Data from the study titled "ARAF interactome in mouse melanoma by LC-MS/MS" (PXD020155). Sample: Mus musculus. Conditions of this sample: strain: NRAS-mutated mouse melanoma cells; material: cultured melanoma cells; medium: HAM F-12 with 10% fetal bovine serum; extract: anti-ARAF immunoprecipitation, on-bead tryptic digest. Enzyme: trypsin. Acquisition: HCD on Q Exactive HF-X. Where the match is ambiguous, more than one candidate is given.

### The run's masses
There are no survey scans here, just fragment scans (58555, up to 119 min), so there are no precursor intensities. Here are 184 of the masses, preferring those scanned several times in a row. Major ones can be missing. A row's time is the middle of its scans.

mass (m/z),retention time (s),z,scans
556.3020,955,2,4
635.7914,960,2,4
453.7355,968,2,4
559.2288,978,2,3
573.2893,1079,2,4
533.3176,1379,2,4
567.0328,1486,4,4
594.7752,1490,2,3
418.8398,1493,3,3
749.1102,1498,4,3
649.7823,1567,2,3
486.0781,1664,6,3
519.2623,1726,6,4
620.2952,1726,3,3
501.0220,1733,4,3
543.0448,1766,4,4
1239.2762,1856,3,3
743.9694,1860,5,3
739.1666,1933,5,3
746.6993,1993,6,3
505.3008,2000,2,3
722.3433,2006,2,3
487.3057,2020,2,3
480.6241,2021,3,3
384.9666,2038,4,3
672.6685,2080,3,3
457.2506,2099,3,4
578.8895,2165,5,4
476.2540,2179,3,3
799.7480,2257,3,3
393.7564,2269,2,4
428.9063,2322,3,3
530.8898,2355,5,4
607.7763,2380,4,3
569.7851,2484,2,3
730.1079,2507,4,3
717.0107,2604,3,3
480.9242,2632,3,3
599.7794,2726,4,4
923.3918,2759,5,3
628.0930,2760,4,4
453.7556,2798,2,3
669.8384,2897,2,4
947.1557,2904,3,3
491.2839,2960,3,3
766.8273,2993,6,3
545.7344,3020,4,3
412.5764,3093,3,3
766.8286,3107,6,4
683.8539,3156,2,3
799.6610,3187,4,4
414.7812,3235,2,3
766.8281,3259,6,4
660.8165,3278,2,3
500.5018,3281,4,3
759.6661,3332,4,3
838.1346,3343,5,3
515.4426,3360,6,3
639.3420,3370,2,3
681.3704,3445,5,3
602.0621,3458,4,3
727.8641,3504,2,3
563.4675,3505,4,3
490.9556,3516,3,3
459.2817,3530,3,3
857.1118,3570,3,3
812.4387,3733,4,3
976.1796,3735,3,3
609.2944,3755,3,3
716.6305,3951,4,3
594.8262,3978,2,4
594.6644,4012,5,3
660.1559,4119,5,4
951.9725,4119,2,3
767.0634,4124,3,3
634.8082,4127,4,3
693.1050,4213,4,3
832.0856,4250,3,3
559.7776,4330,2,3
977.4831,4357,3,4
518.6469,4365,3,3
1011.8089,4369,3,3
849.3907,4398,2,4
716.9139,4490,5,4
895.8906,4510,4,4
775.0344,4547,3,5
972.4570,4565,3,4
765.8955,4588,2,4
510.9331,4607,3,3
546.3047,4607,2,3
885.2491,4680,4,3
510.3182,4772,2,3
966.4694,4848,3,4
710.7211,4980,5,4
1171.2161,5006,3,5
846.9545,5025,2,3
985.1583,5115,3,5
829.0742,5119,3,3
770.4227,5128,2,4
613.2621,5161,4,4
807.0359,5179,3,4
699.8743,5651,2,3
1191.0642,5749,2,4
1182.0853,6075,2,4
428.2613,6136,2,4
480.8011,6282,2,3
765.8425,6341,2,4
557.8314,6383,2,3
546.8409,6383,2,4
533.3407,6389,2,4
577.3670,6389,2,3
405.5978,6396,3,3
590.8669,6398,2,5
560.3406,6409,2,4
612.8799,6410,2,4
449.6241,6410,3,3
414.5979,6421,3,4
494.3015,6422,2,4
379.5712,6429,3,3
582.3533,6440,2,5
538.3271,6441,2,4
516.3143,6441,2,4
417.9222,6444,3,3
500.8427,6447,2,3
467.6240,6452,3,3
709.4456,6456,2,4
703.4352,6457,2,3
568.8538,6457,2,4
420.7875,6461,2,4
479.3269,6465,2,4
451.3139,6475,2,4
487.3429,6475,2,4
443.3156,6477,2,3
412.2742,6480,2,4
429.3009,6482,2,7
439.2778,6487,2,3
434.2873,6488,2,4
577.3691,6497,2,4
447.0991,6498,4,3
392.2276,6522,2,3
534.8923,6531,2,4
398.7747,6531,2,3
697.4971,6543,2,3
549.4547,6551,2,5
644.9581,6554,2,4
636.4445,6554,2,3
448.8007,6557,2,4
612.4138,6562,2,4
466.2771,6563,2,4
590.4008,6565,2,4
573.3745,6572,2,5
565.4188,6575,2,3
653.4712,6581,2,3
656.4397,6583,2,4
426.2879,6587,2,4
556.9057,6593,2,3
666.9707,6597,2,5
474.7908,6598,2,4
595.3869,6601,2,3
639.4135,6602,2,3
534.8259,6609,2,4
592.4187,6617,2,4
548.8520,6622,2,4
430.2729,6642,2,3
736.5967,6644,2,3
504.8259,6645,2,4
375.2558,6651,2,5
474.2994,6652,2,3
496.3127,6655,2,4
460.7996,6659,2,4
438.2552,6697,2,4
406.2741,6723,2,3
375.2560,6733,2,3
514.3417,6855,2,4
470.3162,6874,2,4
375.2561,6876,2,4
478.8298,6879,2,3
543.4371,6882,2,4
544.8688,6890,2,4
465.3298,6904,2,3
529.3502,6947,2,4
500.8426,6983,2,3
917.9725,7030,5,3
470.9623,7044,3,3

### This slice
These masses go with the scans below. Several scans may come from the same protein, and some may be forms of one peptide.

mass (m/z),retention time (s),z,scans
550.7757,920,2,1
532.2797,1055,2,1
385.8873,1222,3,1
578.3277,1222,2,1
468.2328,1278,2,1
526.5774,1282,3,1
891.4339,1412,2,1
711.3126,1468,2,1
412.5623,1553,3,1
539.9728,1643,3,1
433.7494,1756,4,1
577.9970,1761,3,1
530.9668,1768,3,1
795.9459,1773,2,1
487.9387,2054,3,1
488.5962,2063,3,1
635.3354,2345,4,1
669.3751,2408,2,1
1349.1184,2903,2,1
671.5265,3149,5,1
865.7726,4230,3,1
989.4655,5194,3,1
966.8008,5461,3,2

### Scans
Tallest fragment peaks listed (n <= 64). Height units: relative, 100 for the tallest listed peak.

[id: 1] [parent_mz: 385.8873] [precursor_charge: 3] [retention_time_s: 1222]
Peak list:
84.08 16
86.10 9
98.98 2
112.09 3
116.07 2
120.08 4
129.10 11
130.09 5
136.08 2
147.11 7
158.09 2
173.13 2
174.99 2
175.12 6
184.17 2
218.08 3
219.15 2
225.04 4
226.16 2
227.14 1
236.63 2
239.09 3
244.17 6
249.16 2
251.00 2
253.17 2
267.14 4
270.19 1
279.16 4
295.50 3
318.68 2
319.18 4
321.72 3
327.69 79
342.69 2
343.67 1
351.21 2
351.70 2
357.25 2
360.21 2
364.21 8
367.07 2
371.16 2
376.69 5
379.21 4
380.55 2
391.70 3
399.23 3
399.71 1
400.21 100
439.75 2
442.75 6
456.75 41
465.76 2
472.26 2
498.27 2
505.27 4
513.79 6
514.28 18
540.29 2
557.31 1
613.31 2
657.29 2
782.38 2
What each peak is: 147.11 y1 +K, 244.17 y2 +P, 357.25 y3 +L, 379.21 y6 2+ +ERD, 270.19 b2 +LR, 399.23 b3 +E, 342.69 b5 2+ +ER, 400.21 b6 2+ +D, 456.75 b7 2+ +L, 505.27 b8 2+ +P, 129.10 y1-H2O, 130.09 y1-NH3, 226.16 y2-H2O, 227.14 y2-NH3, 253.17 b2-NH3, 782.38 b6-NH3, 391.70 b6-NH3 2+, 84.08 immonium K-NH3, 86.10 immonium L/I, 112.09 immonium R-NH3
Putative peptide: LREERDLPK - confident, 99%
Source protein: E3 ubiquitin-protein ligase RBBP6 (Rbbp6, P97868)

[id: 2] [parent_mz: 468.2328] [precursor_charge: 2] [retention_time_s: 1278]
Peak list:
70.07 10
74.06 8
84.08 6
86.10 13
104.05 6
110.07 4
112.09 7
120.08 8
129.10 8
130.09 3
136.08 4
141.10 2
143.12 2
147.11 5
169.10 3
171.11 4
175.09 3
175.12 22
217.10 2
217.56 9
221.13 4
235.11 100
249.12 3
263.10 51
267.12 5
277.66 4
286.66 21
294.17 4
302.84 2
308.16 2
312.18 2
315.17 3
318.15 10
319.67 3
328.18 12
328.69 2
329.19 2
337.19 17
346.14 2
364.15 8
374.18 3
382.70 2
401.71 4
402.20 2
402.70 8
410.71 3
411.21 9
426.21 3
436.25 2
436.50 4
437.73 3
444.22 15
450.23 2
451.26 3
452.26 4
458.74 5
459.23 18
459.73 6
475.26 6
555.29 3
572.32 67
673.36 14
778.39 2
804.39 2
What each peak is: 147.11 y1 +K, 475.26 y4 +GRD, 572.32 y5 +P, 286.66 y5 2+, 673.36 y6 +T, 337.19 y6 2+, 263.10 b2 +DF, 364.15 b3 +T, 129.10 y1-H2O, 130.09 y1-NH3, 555.29 y5-NH3, 277.66 y5-H2O 2+, 328.18 y6-H2O 2+, 401.71 y7-H2O 2+, 402.20 y7-NH3 2+, 346.14 b3-H2O, 235.11 a2, 221.13 int(FT-CO), 249.12 int(FT), 426.21 int(PGRD), 70.07 immonium P, 74.06 immonium T, 84.08 immonium K-NH3, 112.09 immonium R-NH3, 120.08 immonium F
Putative peptide: DFTPGRDK - confident, 98%
Source protein: E3 ubiquitin-protein ligase RBBP6 (Rbbp6, P97868)

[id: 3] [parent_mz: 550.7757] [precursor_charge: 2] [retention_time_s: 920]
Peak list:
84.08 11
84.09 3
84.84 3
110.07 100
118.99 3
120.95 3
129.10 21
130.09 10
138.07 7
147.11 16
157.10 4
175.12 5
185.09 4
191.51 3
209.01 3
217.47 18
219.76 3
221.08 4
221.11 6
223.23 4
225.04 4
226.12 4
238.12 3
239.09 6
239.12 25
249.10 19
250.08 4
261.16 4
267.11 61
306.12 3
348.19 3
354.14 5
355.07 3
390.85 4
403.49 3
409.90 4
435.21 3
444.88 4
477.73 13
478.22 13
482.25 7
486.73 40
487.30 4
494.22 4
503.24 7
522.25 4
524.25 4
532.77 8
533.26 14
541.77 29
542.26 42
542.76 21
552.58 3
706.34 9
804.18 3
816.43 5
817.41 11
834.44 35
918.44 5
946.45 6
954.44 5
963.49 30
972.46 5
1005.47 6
What each peak is: 147.11 y1 +K, 261.16 y2 +N, 348.19 y3 +S, 834.44 y8, 963.49 y9 +E, 482.25 y9 2+, 267.11 b2 +HE, 354.14 b3 +S, 954.44 b9, 477.73 b9 2+, 129.10 y1-H2O, 130.09 y1-NH3, 816.43 y8-H2O, 817.41 y8-NH3, 946.45 y9-NH3, 249.10 b2-H2O, 239.12 a2, 541.77 precursor-H2O 2+, 542.26 precursor-NH3 2+, 84.08 immonium K-NH3, 110.07 immonium H
Putative peptide: HESVRGSSNK - confident, 99%
Source protein: E3 ubiquitin-protein ligase RBBP6 (Rbbp6, P97868)

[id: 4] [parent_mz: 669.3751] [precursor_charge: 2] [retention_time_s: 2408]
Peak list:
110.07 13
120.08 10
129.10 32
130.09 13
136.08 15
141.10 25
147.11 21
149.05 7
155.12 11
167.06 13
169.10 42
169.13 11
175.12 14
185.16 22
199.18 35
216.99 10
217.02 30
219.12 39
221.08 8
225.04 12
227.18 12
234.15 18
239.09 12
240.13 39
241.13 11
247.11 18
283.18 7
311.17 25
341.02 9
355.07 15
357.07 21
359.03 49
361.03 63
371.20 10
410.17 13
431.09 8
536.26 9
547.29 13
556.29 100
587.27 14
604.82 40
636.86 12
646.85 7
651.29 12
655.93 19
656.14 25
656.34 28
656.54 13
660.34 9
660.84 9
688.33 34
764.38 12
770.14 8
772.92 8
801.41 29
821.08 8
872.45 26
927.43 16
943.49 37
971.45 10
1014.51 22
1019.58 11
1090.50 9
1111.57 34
What each peak is: 147.11 y1 +K, 234.15 y2 +S, 371.20 y3 +H, 587.27 y5 +SE, 688.33 y6 +T, 801.41 y7 +L, 872.45 y8 +A, 943.49 y9 +A, 1014.51 y10 +A, 1111.57 y11 +P, 556.29 y11 2+, 227.18 b2 +LL, 129.10 y1-H2O, 130.09 y1-NH3, 547.29 y11-H2O 2+, 199.18 a2, 240.13 int(PAA), 311.17 int(PAAA), 110.07 immonium H
Putative peptide: LLPAAALTSEHSK - confident, 99%
Source protein: E3 ubiquitin-protein ligase RBBP6 (Rbbp6, P97868)

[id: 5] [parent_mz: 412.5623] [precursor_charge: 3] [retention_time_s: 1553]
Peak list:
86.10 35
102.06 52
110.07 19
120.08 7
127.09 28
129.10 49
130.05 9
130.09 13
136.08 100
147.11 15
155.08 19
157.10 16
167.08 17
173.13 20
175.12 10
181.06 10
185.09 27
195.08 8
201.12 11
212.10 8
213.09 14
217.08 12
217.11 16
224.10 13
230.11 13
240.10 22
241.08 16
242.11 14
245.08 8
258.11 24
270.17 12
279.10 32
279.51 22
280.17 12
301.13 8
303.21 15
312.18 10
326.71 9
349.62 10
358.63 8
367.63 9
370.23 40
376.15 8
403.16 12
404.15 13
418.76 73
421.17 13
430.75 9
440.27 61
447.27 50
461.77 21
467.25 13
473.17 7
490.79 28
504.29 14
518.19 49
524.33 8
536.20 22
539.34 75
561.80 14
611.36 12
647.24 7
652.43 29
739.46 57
What each peak is: 147.11 y1 +K, 430.75 y7 2+, 561.80 y9 2+ +DF, 504.29 b4, 129.10 y1-H2O, 130.09 y1-NH3, 201.12 a2, 86.10 immonium L/I, 120.08 immonium F
Putative peptide: LDFKDRVQSK - probable, 90%
Source protein: Microtubule-associated protein tau (Mapt, P10637)
Probably mixed in: QEYDESGPSIVHRK (4+), giving 258.11 b2, 303.21 y2, 421.17 b3, 440.27 y3, 536.20 b4, 539.34 y4, 652.43 y5, 739.46 y6

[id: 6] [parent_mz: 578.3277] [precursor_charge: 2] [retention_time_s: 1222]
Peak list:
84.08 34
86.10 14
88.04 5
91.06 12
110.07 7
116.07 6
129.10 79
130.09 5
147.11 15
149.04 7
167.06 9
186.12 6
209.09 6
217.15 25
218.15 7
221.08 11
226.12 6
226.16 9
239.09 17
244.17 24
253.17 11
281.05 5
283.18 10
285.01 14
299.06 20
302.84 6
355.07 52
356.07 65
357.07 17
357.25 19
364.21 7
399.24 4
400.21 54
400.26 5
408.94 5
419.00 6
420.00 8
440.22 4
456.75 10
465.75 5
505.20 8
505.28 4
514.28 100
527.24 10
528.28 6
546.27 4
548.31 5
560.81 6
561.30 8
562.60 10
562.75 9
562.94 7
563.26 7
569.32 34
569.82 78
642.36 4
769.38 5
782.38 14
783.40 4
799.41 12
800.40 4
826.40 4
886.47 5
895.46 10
The same neutral mass as scan 1, in a different charge state and at about the same time. Recurring here: that scan's b3, b6 2+, b7 2+, b8 2+, y1, y2 and y3.
What each peak is: 147.11 y1 +K, 244.17 y2 +P, 357.25 y3 +L, 399.24 b3 +LRE, 528.28 b4 +E, 799.41 b6 +RD, 400.21 b6 2+, 456.75 b7 2+ +L, 505.28 b8 2+ +P, 129.10 y1-H2O, 130.09 y1-NH3, 226.16 y2-H2O, 253.17 b2-NH3, 782.38 b6-NH3, 895.46 b7-NH3, 569.32 precursor-H2O 2+, 569.82 precursor-NH3 2+, 84.08 immonium K-NH3, 86.10 immonium L/I, 88.04 immonium D
Putative peptide: LREERDLPK - confident, 99%
Source protein: E3 ubiquitin-protein ligase RBBP6 (Rbbp6, P97868)

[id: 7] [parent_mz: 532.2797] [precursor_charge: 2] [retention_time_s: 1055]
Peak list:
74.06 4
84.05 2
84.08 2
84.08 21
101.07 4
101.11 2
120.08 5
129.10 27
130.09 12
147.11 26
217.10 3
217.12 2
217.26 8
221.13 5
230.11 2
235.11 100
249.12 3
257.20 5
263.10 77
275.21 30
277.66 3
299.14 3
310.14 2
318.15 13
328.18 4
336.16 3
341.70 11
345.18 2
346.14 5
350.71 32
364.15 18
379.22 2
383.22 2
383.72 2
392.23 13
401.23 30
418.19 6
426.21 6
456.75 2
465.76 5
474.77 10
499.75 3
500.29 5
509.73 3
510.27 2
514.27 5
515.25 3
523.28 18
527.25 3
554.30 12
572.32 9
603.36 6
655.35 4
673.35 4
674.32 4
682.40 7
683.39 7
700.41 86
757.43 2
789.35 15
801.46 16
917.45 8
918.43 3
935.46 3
Compared with scan 2, this peptide measures about 128.09 Da heavier. Shared peaks include that scan's b2, b3 and y1. Moved by the same mass, divided by the ion's charge: that scan's y4 to 603.36 (y5 here), y5 to 700.41 (y6 here), y5 2+ to 350.71 (y6 2+ here), y6 to 801.46 (y7 here), y6 2+ to 401.23 (y7 2+ here).
What each peak is: 147.11 y1 +K, 275.21 y2 +K, 603.36 y5 +GRD, 700.41 y6 +P, 350.71 y6 2+, 801.46 y7 +T, 401.23 y7 2+, 474.77 y8 2+ +F, 263.10 b2 +DF, 364.15 b3 +T, 674.32 b6 +PGR, 789.35 b7 +D, 917.45 b8 +K, 129.10 y1-H2O, 130.09 y1-NH3, 257.20 y2-H2O, 682.40 y6-H2O, 683.39 y6-NH3, 341.70 y6-H2O 2+, 392.23 y7-H2O 2+, 465.76 y8-H2O 2+, 346.14 b3-H2O, 235.11 a2, 336.16 a3, 523.28 precursor-H2O 2+, 221.13 int(FT-CO), 249.12 int(FT), 426.21 int(PGRD), 554.30 int(PGRDK), 74.06 immonium T, 84.08 immonium K-NH3, 101.11 immonium K, 120.08 immonium F
Putative peptide: DFTPGRDKK - confident, 99%
Source protein: E3 ubiquitin-protein ligase RBBP6 (Rbbp6, P97868)

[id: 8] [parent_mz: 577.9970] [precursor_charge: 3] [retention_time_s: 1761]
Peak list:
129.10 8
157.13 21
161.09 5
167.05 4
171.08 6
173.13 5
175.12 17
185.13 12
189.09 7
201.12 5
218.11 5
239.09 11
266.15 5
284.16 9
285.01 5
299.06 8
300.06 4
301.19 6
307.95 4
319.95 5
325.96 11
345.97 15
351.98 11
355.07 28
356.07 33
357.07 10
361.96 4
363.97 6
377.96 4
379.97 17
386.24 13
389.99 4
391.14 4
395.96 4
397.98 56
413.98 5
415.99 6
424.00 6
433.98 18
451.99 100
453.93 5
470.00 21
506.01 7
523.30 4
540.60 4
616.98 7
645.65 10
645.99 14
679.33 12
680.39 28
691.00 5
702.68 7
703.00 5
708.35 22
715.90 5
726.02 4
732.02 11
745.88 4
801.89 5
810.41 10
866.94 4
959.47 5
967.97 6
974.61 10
What each peak is: 386.24 y4, 523.30 y5 +H, 974.61 y9, 680.39 y13 2+, 201.12 b2 +LS, 129.10 y1-H2O, 284.16 b3-H2O, 173.13 a2
Putative peptide: LSTAPSNSPILKHPAAK - probable, 90%
Source protein: Angiomotin-like protein 1 (Amotl1, Q9D4H4)

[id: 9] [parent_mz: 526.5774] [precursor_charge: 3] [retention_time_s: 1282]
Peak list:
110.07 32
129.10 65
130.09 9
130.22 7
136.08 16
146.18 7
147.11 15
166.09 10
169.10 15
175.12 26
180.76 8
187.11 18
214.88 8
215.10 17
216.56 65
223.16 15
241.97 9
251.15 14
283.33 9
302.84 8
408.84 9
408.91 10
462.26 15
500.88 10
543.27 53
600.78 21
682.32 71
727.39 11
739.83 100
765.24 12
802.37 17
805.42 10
What each peak is: 175.12 y1 +R, 543.27 y9 2+, 600.78 y10 2+ +D, 682.32 y11 2+ +Y, 739.83 y12 2+ +D, 215.10 b2 +VD, 187.11 a2, 136.08 immonium Y
Putative peptide: VDYDSRDYSSSKR - confident, 98%
Source protein: E3 ubiquitin-protein ligase RBBP6 (Rbbp6, P97868)

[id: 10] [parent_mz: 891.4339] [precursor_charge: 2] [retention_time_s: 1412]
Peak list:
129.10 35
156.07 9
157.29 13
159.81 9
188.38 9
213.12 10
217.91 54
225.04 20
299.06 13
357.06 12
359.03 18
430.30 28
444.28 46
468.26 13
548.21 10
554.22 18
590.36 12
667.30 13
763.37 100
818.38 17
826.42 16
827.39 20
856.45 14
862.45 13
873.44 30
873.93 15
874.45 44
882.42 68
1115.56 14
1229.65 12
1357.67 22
What each peak is: 590.36 y5, 856.45 y7 +HE, 1115.56 y9 +MQ, 1357.67 y11 +EL, 554.22 b5, 667.30 b6 +L, 818.38 b14 2+, 129.10 y1-H2O, 882.42 precursor-H2O 2+
Putative peptide: EASHELMQHELRSSK - probable, 90%
Source protein: E3 ubiquitin-protein ligase RBBP6 (Rbbp6, P97868)

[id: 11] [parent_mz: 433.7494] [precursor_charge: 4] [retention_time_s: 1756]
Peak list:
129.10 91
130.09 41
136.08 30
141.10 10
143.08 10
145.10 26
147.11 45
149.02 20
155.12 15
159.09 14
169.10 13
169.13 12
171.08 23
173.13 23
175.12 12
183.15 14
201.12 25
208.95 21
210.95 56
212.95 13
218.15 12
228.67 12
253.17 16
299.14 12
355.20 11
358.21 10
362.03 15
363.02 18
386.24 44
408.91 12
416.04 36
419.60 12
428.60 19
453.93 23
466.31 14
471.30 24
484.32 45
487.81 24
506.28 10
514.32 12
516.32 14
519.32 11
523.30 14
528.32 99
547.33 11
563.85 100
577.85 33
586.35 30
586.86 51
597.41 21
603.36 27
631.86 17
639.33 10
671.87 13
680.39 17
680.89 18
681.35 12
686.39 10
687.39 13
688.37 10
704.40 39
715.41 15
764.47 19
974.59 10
The same neutral mass as scan 8, in a different charge state and at about the same time. The peaks in common include that scan's b2, y4, y5 and y13 2+.
What each peak is: 147.11 y1 +K, 218.15 y2 +A, 145.10 y3 2+ +A, 386.24 y4 +P, 523.30 y5 +H, 764.47 y7 +LK, 487.81 y9 2+ +PI, 631.86 y12 2+ +SNS, 680.39 y13 2+ +P, 453.93 y13 3+, 201.12 b2 +LS, 129.10 y1-H2O, 130.09 y1-NH3, 671.87 y13-NH3 2+, 355.20 b4-H2O, 173.13 a2, 299.14 int(PSN), 680.89 y13 2+ M+1
Putative peptide: LSTAPSNSPILKHPAAK - confident, 99%
Source protein: Angiomotin-like protein 1 (Amotl1, Q9D4H4)
Probably mixed in: IRITLTSRNVK (3+), giving 484.32 b4, 597.41 b5, 603.36 y5, 704.40 y6

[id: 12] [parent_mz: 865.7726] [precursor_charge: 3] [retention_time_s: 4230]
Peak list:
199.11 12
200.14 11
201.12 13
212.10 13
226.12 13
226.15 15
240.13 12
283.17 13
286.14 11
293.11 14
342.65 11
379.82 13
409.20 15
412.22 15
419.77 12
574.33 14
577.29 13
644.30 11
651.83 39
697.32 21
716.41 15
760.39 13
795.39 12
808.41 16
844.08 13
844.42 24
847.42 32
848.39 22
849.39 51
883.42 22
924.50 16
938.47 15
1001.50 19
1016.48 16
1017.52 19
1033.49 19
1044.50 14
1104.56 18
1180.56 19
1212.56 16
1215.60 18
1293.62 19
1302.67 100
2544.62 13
What each peak is: 574.33 y5, 760.39 y7 +GE, 847.42 y8 +S, 1017.52 y10 +GL, 1104.56 y11 +S, 1302.67 y13 +PT, 651.83 y13 2+, 1033.49 b10, 1180.56 b11 +F, 1293.62 b12 +I, 808.41 y16-H2O 2+, 644.30 b6-NH3, 1016.48 b10-NH3, 938.47 b19-NH3 2+, 199.11 int(PT), 201.12 int(LS), 286.14 int(DVA)
Putative peptide: QAGFKESDVAFIPTSGLSGENLTAR - probable, 90%
Source protein: HBS1-like protein (Hbs1l, Q69ZS7)

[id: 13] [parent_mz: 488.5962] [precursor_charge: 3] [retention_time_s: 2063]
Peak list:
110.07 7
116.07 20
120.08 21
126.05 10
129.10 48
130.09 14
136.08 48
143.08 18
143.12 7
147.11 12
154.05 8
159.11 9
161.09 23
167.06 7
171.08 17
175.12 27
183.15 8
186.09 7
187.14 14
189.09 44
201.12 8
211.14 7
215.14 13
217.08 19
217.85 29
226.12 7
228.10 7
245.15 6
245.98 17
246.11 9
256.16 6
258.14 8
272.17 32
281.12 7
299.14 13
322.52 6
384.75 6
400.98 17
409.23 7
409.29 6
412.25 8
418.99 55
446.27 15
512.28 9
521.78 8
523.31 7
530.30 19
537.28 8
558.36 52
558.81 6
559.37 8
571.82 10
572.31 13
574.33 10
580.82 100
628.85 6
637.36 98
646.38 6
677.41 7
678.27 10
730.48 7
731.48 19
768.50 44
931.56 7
What each peak is: 147.11 y1 +K, 558.36 y5, 768.50 y7 +PL, 384.75 y7 2+, 931.56 y8 +Y, 217.08 b2 +SE, 129.10 y1-H2O, 130.09 y1-NH3, 678.27 b7-H2O, 189.09 a2, 228.10 int(SGT-H2O), 246.11 int(SGT), 412.25 int(PSKV), 136.08 immonium Y
Putative peptide: SESGTAYPLPSKVK - probable, 90%
Source protein: Protein TANC1 (Tanc1, Q0VGY8)

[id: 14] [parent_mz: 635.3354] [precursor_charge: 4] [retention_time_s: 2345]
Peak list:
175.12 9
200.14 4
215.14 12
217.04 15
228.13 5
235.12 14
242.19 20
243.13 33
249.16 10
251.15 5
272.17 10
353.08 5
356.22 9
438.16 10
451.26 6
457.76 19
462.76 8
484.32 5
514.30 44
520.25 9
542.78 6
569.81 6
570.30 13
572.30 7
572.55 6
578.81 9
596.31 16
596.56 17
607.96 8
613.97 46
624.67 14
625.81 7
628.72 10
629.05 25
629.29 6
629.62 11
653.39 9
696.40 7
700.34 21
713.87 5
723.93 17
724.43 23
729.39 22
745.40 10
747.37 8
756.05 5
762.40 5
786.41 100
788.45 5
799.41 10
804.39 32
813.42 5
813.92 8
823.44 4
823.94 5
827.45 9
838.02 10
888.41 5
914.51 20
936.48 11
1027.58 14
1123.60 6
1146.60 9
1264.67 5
What each peak is: 175.12 y1 +R, 700.34 y6, 799.41 y7 +V, 1146.60 y10 +PLH, 823.44 y15 2+, 936.48 y17 2+ +PE, 624.67 y17 3+, 762.40 y20 3+ +HLY, 596.31 y21 4+ +P, 1264.67 b12, 745.40 b14 2+ +QP, 786.41 y14-NH3 2+, 596.56 y21 4+ M+1, 823.94 y15 2+ M+1
Putative peptide: GVPHLYPEGVSKQPLHVSTEAHR - probable, 90%
Source protein: Protein TANC1 (Tanc1, Q0VGY8)

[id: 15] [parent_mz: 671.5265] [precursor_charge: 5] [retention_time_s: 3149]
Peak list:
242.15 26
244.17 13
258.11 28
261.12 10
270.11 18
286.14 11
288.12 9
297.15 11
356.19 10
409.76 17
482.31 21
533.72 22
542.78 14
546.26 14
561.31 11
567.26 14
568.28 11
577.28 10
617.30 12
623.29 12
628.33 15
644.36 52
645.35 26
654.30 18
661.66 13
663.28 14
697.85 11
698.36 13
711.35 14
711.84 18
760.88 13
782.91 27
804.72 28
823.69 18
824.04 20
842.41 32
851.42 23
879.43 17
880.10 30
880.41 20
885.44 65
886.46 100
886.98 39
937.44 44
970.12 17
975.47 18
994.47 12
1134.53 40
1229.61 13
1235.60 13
What each peak is: 244.17 y2 +PK, 645.35 y6, 1134.53 y10, 617.30 y11 2+ +V, 851.42 y15 2+, 804.72 y21 3+, 842.41 y22 3+ +L, 885.44 y23 3+ +E, 937.44 y25 3+ +GV, 975.47 y26 3+ +N, 258.11 b3 +AAD, 698.36 b14 2+, 628.33 y6-NH3
Putative peptide: AADTANGVELEAPRQEPSFHVSSWEKEGSPK - probable, 90%
Source protein: Proline-rich coiled-coil 2B (Prrc2b, F8WHT3)

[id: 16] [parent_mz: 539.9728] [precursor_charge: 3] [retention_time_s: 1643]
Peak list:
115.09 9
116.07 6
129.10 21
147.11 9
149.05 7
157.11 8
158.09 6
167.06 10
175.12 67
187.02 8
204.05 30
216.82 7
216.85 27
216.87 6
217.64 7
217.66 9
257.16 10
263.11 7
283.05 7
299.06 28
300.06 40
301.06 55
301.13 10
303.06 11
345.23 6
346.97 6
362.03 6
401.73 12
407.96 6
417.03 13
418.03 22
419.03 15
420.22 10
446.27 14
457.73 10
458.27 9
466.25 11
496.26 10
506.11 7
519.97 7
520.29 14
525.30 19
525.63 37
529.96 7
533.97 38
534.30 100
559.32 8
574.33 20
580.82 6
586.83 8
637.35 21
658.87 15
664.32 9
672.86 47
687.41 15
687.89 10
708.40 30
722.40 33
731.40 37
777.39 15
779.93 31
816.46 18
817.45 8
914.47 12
What each peak is: 175.12 y1 +R, 345.23 y3 +AV, 446.27 y4 +T, 574.33 y5 +Q, 687.41 y6 +I, 816.46 y7 +E, 580.82 y10 2+ +TSR, 687.89 y12 2+ +TI, 731.40 y13 2+ +S, 458.27 b4, 559.32 b5 +T, 401.73 b7 2+ +SR, 466.25 b8 2+ +E, 586.83 b10 2+ +IQ, 637.35 b11 2+ +T, 672.86 b12 2+ +A, 722.40 b13 2+ +V, 157.11 y1-H2O, 158.09 y1-NH3, 257.16 y2-NH3, 914.47 b8-NH3, 457.73 b8-NH3 2+, 533.97 precursor-H2O 3+, 534.30 precursor-NH3 3+
Putative peptide: RSTITSREIQTAVR - confident, 99%
Source protein: Histone H2B type 1-C/E/G (H2bc4, Q6ZWY9) (or a close relative)

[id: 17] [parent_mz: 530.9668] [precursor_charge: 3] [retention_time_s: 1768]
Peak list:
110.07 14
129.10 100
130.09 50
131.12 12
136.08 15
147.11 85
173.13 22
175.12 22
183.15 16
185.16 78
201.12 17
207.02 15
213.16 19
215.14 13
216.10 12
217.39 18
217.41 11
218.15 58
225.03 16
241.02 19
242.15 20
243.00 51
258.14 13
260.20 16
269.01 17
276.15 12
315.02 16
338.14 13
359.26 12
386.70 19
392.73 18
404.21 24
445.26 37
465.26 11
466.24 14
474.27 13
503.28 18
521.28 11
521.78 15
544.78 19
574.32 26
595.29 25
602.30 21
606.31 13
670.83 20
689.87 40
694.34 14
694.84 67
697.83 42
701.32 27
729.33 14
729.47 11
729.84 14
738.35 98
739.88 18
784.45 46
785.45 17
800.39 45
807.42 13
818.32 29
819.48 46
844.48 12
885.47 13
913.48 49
What each peak is: 147.11 y1 +K, 218.15 y2 +A, 404.21 y4 +AD, 503.28 y5 +V, 574.32 y6 +A, 784.45 y8 +PL, 392.73 y8 2+, 689.87 y13 2+, 213.16 b2 +IV, 129.10 y1-H2O, 130.09 y1-NH3, 201.12 y2-NH3, 185.16 a2, 242.15 int(AVA), 338.14 int(EAH), 466.24 int(KEAH), 110.07 immonium H
Putative peptide: IVKEAHEPLAVADAK - confident, 99%
Source protein: Nucleolar protein 58 (Nop58, Q6DFW4)

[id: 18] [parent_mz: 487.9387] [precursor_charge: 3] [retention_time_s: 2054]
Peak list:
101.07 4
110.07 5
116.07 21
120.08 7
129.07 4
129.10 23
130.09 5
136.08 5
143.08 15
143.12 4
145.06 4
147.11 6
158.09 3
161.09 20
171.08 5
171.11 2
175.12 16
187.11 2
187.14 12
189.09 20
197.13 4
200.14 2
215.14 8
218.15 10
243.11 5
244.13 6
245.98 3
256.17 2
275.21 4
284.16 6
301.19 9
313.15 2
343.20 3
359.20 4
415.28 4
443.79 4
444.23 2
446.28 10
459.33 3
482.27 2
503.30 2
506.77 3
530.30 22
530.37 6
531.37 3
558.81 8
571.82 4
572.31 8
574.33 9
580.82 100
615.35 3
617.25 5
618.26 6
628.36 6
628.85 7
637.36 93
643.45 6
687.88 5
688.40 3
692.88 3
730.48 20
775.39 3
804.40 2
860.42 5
Against scan 16, the neutral mass is about 156.10 Da lighter. The peaks in common include scan 16's y1, y4, y5, y10 2+ and y12 2+.
What each peak is: 175.12 y1 +R, 446.28 y4 +TAV, 574.33 y5 +Q, 530.30 y9 2+, 580.82 y10 2+ +T, 637.36 y11 2+ +I, 687.88 y12 2+ +T, 189.09 b2 +ST, 775.39 b7, 158.09 y1-NH3, 571.82 y10-H2O 2+, 572.31 y10-NH3 2+, 628.36 y11-H2O 2+, 628.85 y11-NH3 2+, 171.08 b2-H2O, 284.16 b3-H2O, 161.09 a2, 143.12 int(AV-CO), 171.11 int(AV), 187.14 int(TI-CO), 197.13 int(TI-H2O), 215.14 int(TI), 343.20 int(IQT), 101.07 immonium Q
Putative peptide: STITSREIQTAVR - confident, 99%
Source protein: Histone H2B type 1-C/E/G (H2bc4, Q6ZWY9) (or a close relative)
Probably mixed in: SGVSLAALKK (2+), giving 145.06 b2, 147.11 y1, 244.13 b3, 275.21 y2, 459.33 y4, 643.45 y6, 730.48 y7

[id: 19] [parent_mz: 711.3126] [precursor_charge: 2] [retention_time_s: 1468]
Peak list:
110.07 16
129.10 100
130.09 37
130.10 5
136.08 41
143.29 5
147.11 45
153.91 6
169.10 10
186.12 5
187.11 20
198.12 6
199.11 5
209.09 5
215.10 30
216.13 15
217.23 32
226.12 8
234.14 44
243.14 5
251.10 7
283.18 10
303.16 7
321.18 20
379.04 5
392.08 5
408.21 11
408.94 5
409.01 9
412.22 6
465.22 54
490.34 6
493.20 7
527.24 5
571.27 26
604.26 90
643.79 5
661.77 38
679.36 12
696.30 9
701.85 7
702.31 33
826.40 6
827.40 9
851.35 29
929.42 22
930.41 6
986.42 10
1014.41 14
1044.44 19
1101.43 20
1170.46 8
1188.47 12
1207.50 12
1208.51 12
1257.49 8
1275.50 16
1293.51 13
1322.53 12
Relative to scan 9, the neutral mass is about 156.10 Da lighter. The peaks in common include that scan's b2. Moved by the same mass, divided by the ion's charge: that scan's y9 2+ to 465.22 (y8 2+ here), y11 2+ to 604.26 (y10 2+ here), y12 2+ to 661.77 (y11 2+ here).
What each peak is: 147.11 y1 +K, 234.14 y2 +S, 321.18 y3 +S, 408.21 y4 +S, 571.27 y5 +Y, 929.42 y8 +SRD, 465.22 y8 2+, 1044.44 y9 +D, 1207.50 y10 +Y, 604.26 y10 2+, 1322.53 y11 +D, 661.77 y11 2+, 215.10 b2 +VD, 493.20 b4 +YD, 851.35 b7 +SRD, 1014.41 b8 +Y, 1101.43 b9 +S, 1188.47 b10 +S, 1275.50 b11 +S, 129.10 y1-H2O, 130.09 y1-NH3, 216.13 y2-H2O, 303.16 y3-H2O, 1170.46 b10-H2O, 1257.49 b11-H2O, 187.11 a2, 986.42 a8, 702.31 precursor-H2O 2+, 251.10 int(YS), 136.08 immonium Y, 130.10 y1-H2O M+1, 1208.51 y10 M+1
Putative peptide: VDYDSRDYSSSK - confident, 99%
Source protein: E3 ubiquitin-protein ligase RBBP6 (Rbbp6, P97868)

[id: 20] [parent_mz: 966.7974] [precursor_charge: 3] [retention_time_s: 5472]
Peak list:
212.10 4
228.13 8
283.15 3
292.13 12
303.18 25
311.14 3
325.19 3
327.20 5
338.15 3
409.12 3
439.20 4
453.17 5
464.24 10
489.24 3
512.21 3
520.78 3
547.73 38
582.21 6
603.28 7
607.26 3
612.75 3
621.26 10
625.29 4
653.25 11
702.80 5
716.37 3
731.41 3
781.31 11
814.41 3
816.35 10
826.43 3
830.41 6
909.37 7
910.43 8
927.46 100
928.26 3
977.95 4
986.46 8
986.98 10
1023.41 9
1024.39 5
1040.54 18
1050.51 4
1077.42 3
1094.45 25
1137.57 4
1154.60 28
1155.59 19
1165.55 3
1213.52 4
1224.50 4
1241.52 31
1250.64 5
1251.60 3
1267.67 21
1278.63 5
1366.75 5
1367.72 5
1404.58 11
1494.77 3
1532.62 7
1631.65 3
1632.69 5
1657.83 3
What each peak is: none
Putative peptide: no reliable match

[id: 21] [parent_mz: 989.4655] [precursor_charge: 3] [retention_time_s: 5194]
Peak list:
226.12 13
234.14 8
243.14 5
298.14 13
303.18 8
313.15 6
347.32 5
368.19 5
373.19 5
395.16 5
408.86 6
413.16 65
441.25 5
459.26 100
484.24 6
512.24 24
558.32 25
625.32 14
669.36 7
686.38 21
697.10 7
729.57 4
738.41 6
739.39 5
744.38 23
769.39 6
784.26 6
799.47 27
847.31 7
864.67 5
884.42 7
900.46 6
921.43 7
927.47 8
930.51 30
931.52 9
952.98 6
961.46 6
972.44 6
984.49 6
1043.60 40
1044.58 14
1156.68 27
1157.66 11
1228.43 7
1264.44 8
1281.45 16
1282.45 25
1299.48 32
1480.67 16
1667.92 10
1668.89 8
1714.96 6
What each peak is: 234.14 y2 +SK, 459.26 y4 +PQ, 558.32 y5 +V, 686.38 y6 +Q, 799.47 y7 +I, 930.51 y8 +M, 1043.60 y9 +I, 1156.68 y10 +I, 1667.92 y15, 1228.43 b10, 1299.48 b11 +A, 441.25 y4-H2O, 669.36 y6-NH3, 1281.45 b11-H2O, 1282.45 b11-NH3, 226.12 int(PQ), 298.14 int(PAE), 313.15 int(PQS), 373.19 int(MIQ), 413.16 int(PAED), 512.24 int(PAEDV), 625.32 int(PAEDVI)
Putative peptide: TM(ox)EEYNNDNTAPAEDVIIMIQVPQSK - probable, 90%
Source protein: E3 ubiquitin-protein ligase RBBP6 (Rbbp6, P97868)

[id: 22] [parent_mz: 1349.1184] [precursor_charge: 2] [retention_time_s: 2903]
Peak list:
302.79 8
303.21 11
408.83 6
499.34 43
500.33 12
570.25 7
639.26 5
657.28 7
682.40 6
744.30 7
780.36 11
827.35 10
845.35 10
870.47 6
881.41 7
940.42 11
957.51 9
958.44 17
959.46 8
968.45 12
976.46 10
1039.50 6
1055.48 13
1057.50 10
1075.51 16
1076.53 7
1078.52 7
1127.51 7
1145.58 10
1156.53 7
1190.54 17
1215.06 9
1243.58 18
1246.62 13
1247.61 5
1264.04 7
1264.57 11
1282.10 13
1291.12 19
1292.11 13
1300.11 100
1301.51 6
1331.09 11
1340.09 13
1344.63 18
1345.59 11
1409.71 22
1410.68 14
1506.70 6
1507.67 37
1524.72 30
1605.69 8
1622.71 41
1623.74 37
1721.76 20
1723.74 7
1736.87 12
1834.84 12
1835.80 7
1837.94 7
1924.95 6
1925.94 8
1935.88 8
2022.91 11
What each peak is: 303.21 y2 +RK, 499.34 y4 +PV, 780.36 y7 +GGS(ph), 881.41 y8 +T, 968.45 y9 +S, 1055.48 y10 +S, 1156.53 y11 +T, 1243.58 y12 +S, 1344.63 y13 +T, 1507.67 y14 +Y, 1622.71 y15 +D, 1721.76 y16 +V, 1834.84 y17 +L, 1935.88 y18 +T, 2022.91 y19 +S, 1127.51 y22 2+ +GSS, 1264.04 y25 2+ +GSE, 976.46 b11, 1075.51 b12 +V, 1190.54 b13 +D, 682.40 y7-H3PO4, 870.47 y9-H3PO4, 957.51 y10-H3PO4, 1145.58 y12-H3PO4, 1246.62 y13-H3PO4, 1409.71 y14-H3PO4, 1524.72 y15-H3PO4, 1605.69 y15-NH3, 1736.87 y17-H3PO4, 1837.94 y18-H3PO4, 959.46 y18-H2O 2+, 1924.95 y19-H3PO4, 1078.52 y22-H3PO4 2+, 1215.06 y25-H3PO4 2+, 570.25 b7-H2O, 657.28 b8-H2O, 744.30 b9-H2O, 845.35 b10-H2O, 958.44 b11-H2O, 1057.50 b12-H2O, 1300.11 precursor-H3PO4 2+, 1340.09 precursor-H2O 2+, 1925.94 y19-H3PO4 M+1
Putative peptide: VAGSEGSSSTLVDYTSTSSTGGS(ph)PVRK - confident, 98%
Source protein: E3 ubiquitin-protein ligase RBBP6 (Rbbp6, P97868)

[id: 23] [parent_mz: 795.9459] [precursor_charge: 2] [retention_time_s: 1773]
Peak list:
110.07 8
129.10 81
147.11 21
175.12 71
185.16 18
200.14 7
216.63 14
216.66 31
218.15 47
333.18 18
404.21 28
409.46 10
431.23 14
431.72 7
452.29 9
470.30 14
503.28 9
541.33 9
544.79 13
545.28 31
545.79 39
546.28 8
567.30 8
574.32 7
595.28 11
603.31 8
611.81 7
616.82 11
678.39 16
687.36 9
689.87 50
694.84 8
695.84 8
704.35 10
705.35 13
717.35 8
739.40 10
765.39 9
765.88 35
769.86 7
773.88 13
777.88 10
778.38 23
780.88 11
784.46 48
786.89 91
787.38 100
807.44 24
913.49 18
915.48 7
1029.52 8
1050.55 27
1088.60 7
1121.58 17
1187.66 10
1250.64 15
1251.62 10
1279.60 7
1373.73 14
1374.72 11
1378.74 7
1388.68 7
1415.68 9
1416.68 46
The same neutral mass as scan 17, at another charge and at about the same time. The peaks in common include that scan's y1, y2, y4, y5, y6, y8 and y13 2+.
What each peak is: 147.11 y1 +K, 218.15 y2 +A, 333.18 y3 +D, 404.21 y4 +A, 503.28 y5 +V, 574.32 y6 +A, 784.46 y8 +PL, 913.49 y9 +E, 1050.55 y10 +H, 1121.58 y11 +A, 1250.64 y12 +E, 1378.74 y13 +K, 689.87 y13 2+, 739.40 y14 2+ +V, 470.30 b4, 541.33 b5 +A, 678.39 b6 +H, 807.44 b7 +E, 1088.60 b10 +PLA, 1187.66 b11 +V, 1373.73 b13 +AD, 129.10 y1-H2O, 200.14 y2-H2O, 616.82 y12-H2O 2+, 452.29 b4-H2O, 185.16 a2, 110.07 immonium H
Putative peptide: IVKEAHEPLAVADAK - confident, 99%
Source protein: Nucleolar protein 58 (Nop58, Q6DFW4)

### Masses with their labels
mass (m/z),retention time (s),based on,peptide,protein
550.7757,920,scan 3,HESVRGSSNK,Rbbp6
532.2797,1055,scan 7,DFTPGRDKK,Rbbp6
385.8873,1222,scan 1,LREERDLPK,Rbbp6
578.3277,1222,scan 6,LREERDLPK,Rbbp6
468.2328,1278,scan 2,DFTPGRDK,Rbbp6
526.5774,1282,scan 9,VDYDSRDYSSSKR,Rbbp6
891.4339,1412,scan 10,EASHELMQHELRSSK,Rbbp6
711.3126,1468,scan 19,VDYDSRDYSSSK,Rbbp6
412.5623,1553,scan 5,LDFKDRVQSK,Mapt
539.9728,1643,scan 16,RSTITSREIQTAVR,H2bc4 (or a close relative)
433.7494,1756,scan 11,LSTAPSNSPILKHPAAK,Amotl1
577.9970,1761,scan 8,LSTAPSNSPILKHPAAK,Amotl1
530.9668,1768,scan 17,IVKEAHEPLAVADAK,Nop58
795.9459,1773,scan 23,IVKEAHEPLAVADAK,Nop58
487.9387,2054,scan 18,STITSREIQTAVR,H2bc4 (or a close relative)
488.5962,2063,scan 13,SESGTAYPLPSKVK,Tanc1
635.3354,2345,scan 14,GVPHLYPEGVSKQPLHVSTEAHR,Tanc1
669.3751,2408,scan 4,LLPAAALTSEHSK,Rbbp6
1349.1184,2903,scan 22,VAGSEGSSSTLVDYTSTSSTGGS(ph)PVRK,Rbbp6
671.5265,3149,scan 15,AADTANGVELEAPRQEPSFHVSSWEKEGSPK,Prrc2b
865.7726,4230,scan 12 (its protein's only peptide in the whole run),QAGFKESDVAFIPTSGLSGENLTAR,Hbs1l (rests on one peptide)
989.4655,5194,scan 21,TM(ox)EEYNNDNTAPAEDVIIMIQVPQSK,Rbbp6
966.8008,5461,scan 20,not assigned,-

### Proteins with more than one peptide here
- Scans 1, 2, 3, 4, 6, 7, 9, 10, 19, 21 and 22: 10 peptides of E3 ubiquitin-protein ligase RBBP6 (Rbbp6, P97868). These scans cover residues 437-449, 1256-1282, 1296-1321, 1380-1394, 1457-1488 and 1516-1524 of its 1790 residues.
- Scans 13 and 14: 2 peptides of Protein TANC1 (Tanc1, Q0VGY8). These scans cover residues 1609-1622 and 1817-1839 of its 1856 residues.
- Scans 16 and 18: 2 peptides of Histone H2B type 1-C/E/G (H2bc4, Q6ZWY9). These scans cover residues 87-100 of its 126 residues. Each could also come from a close relative.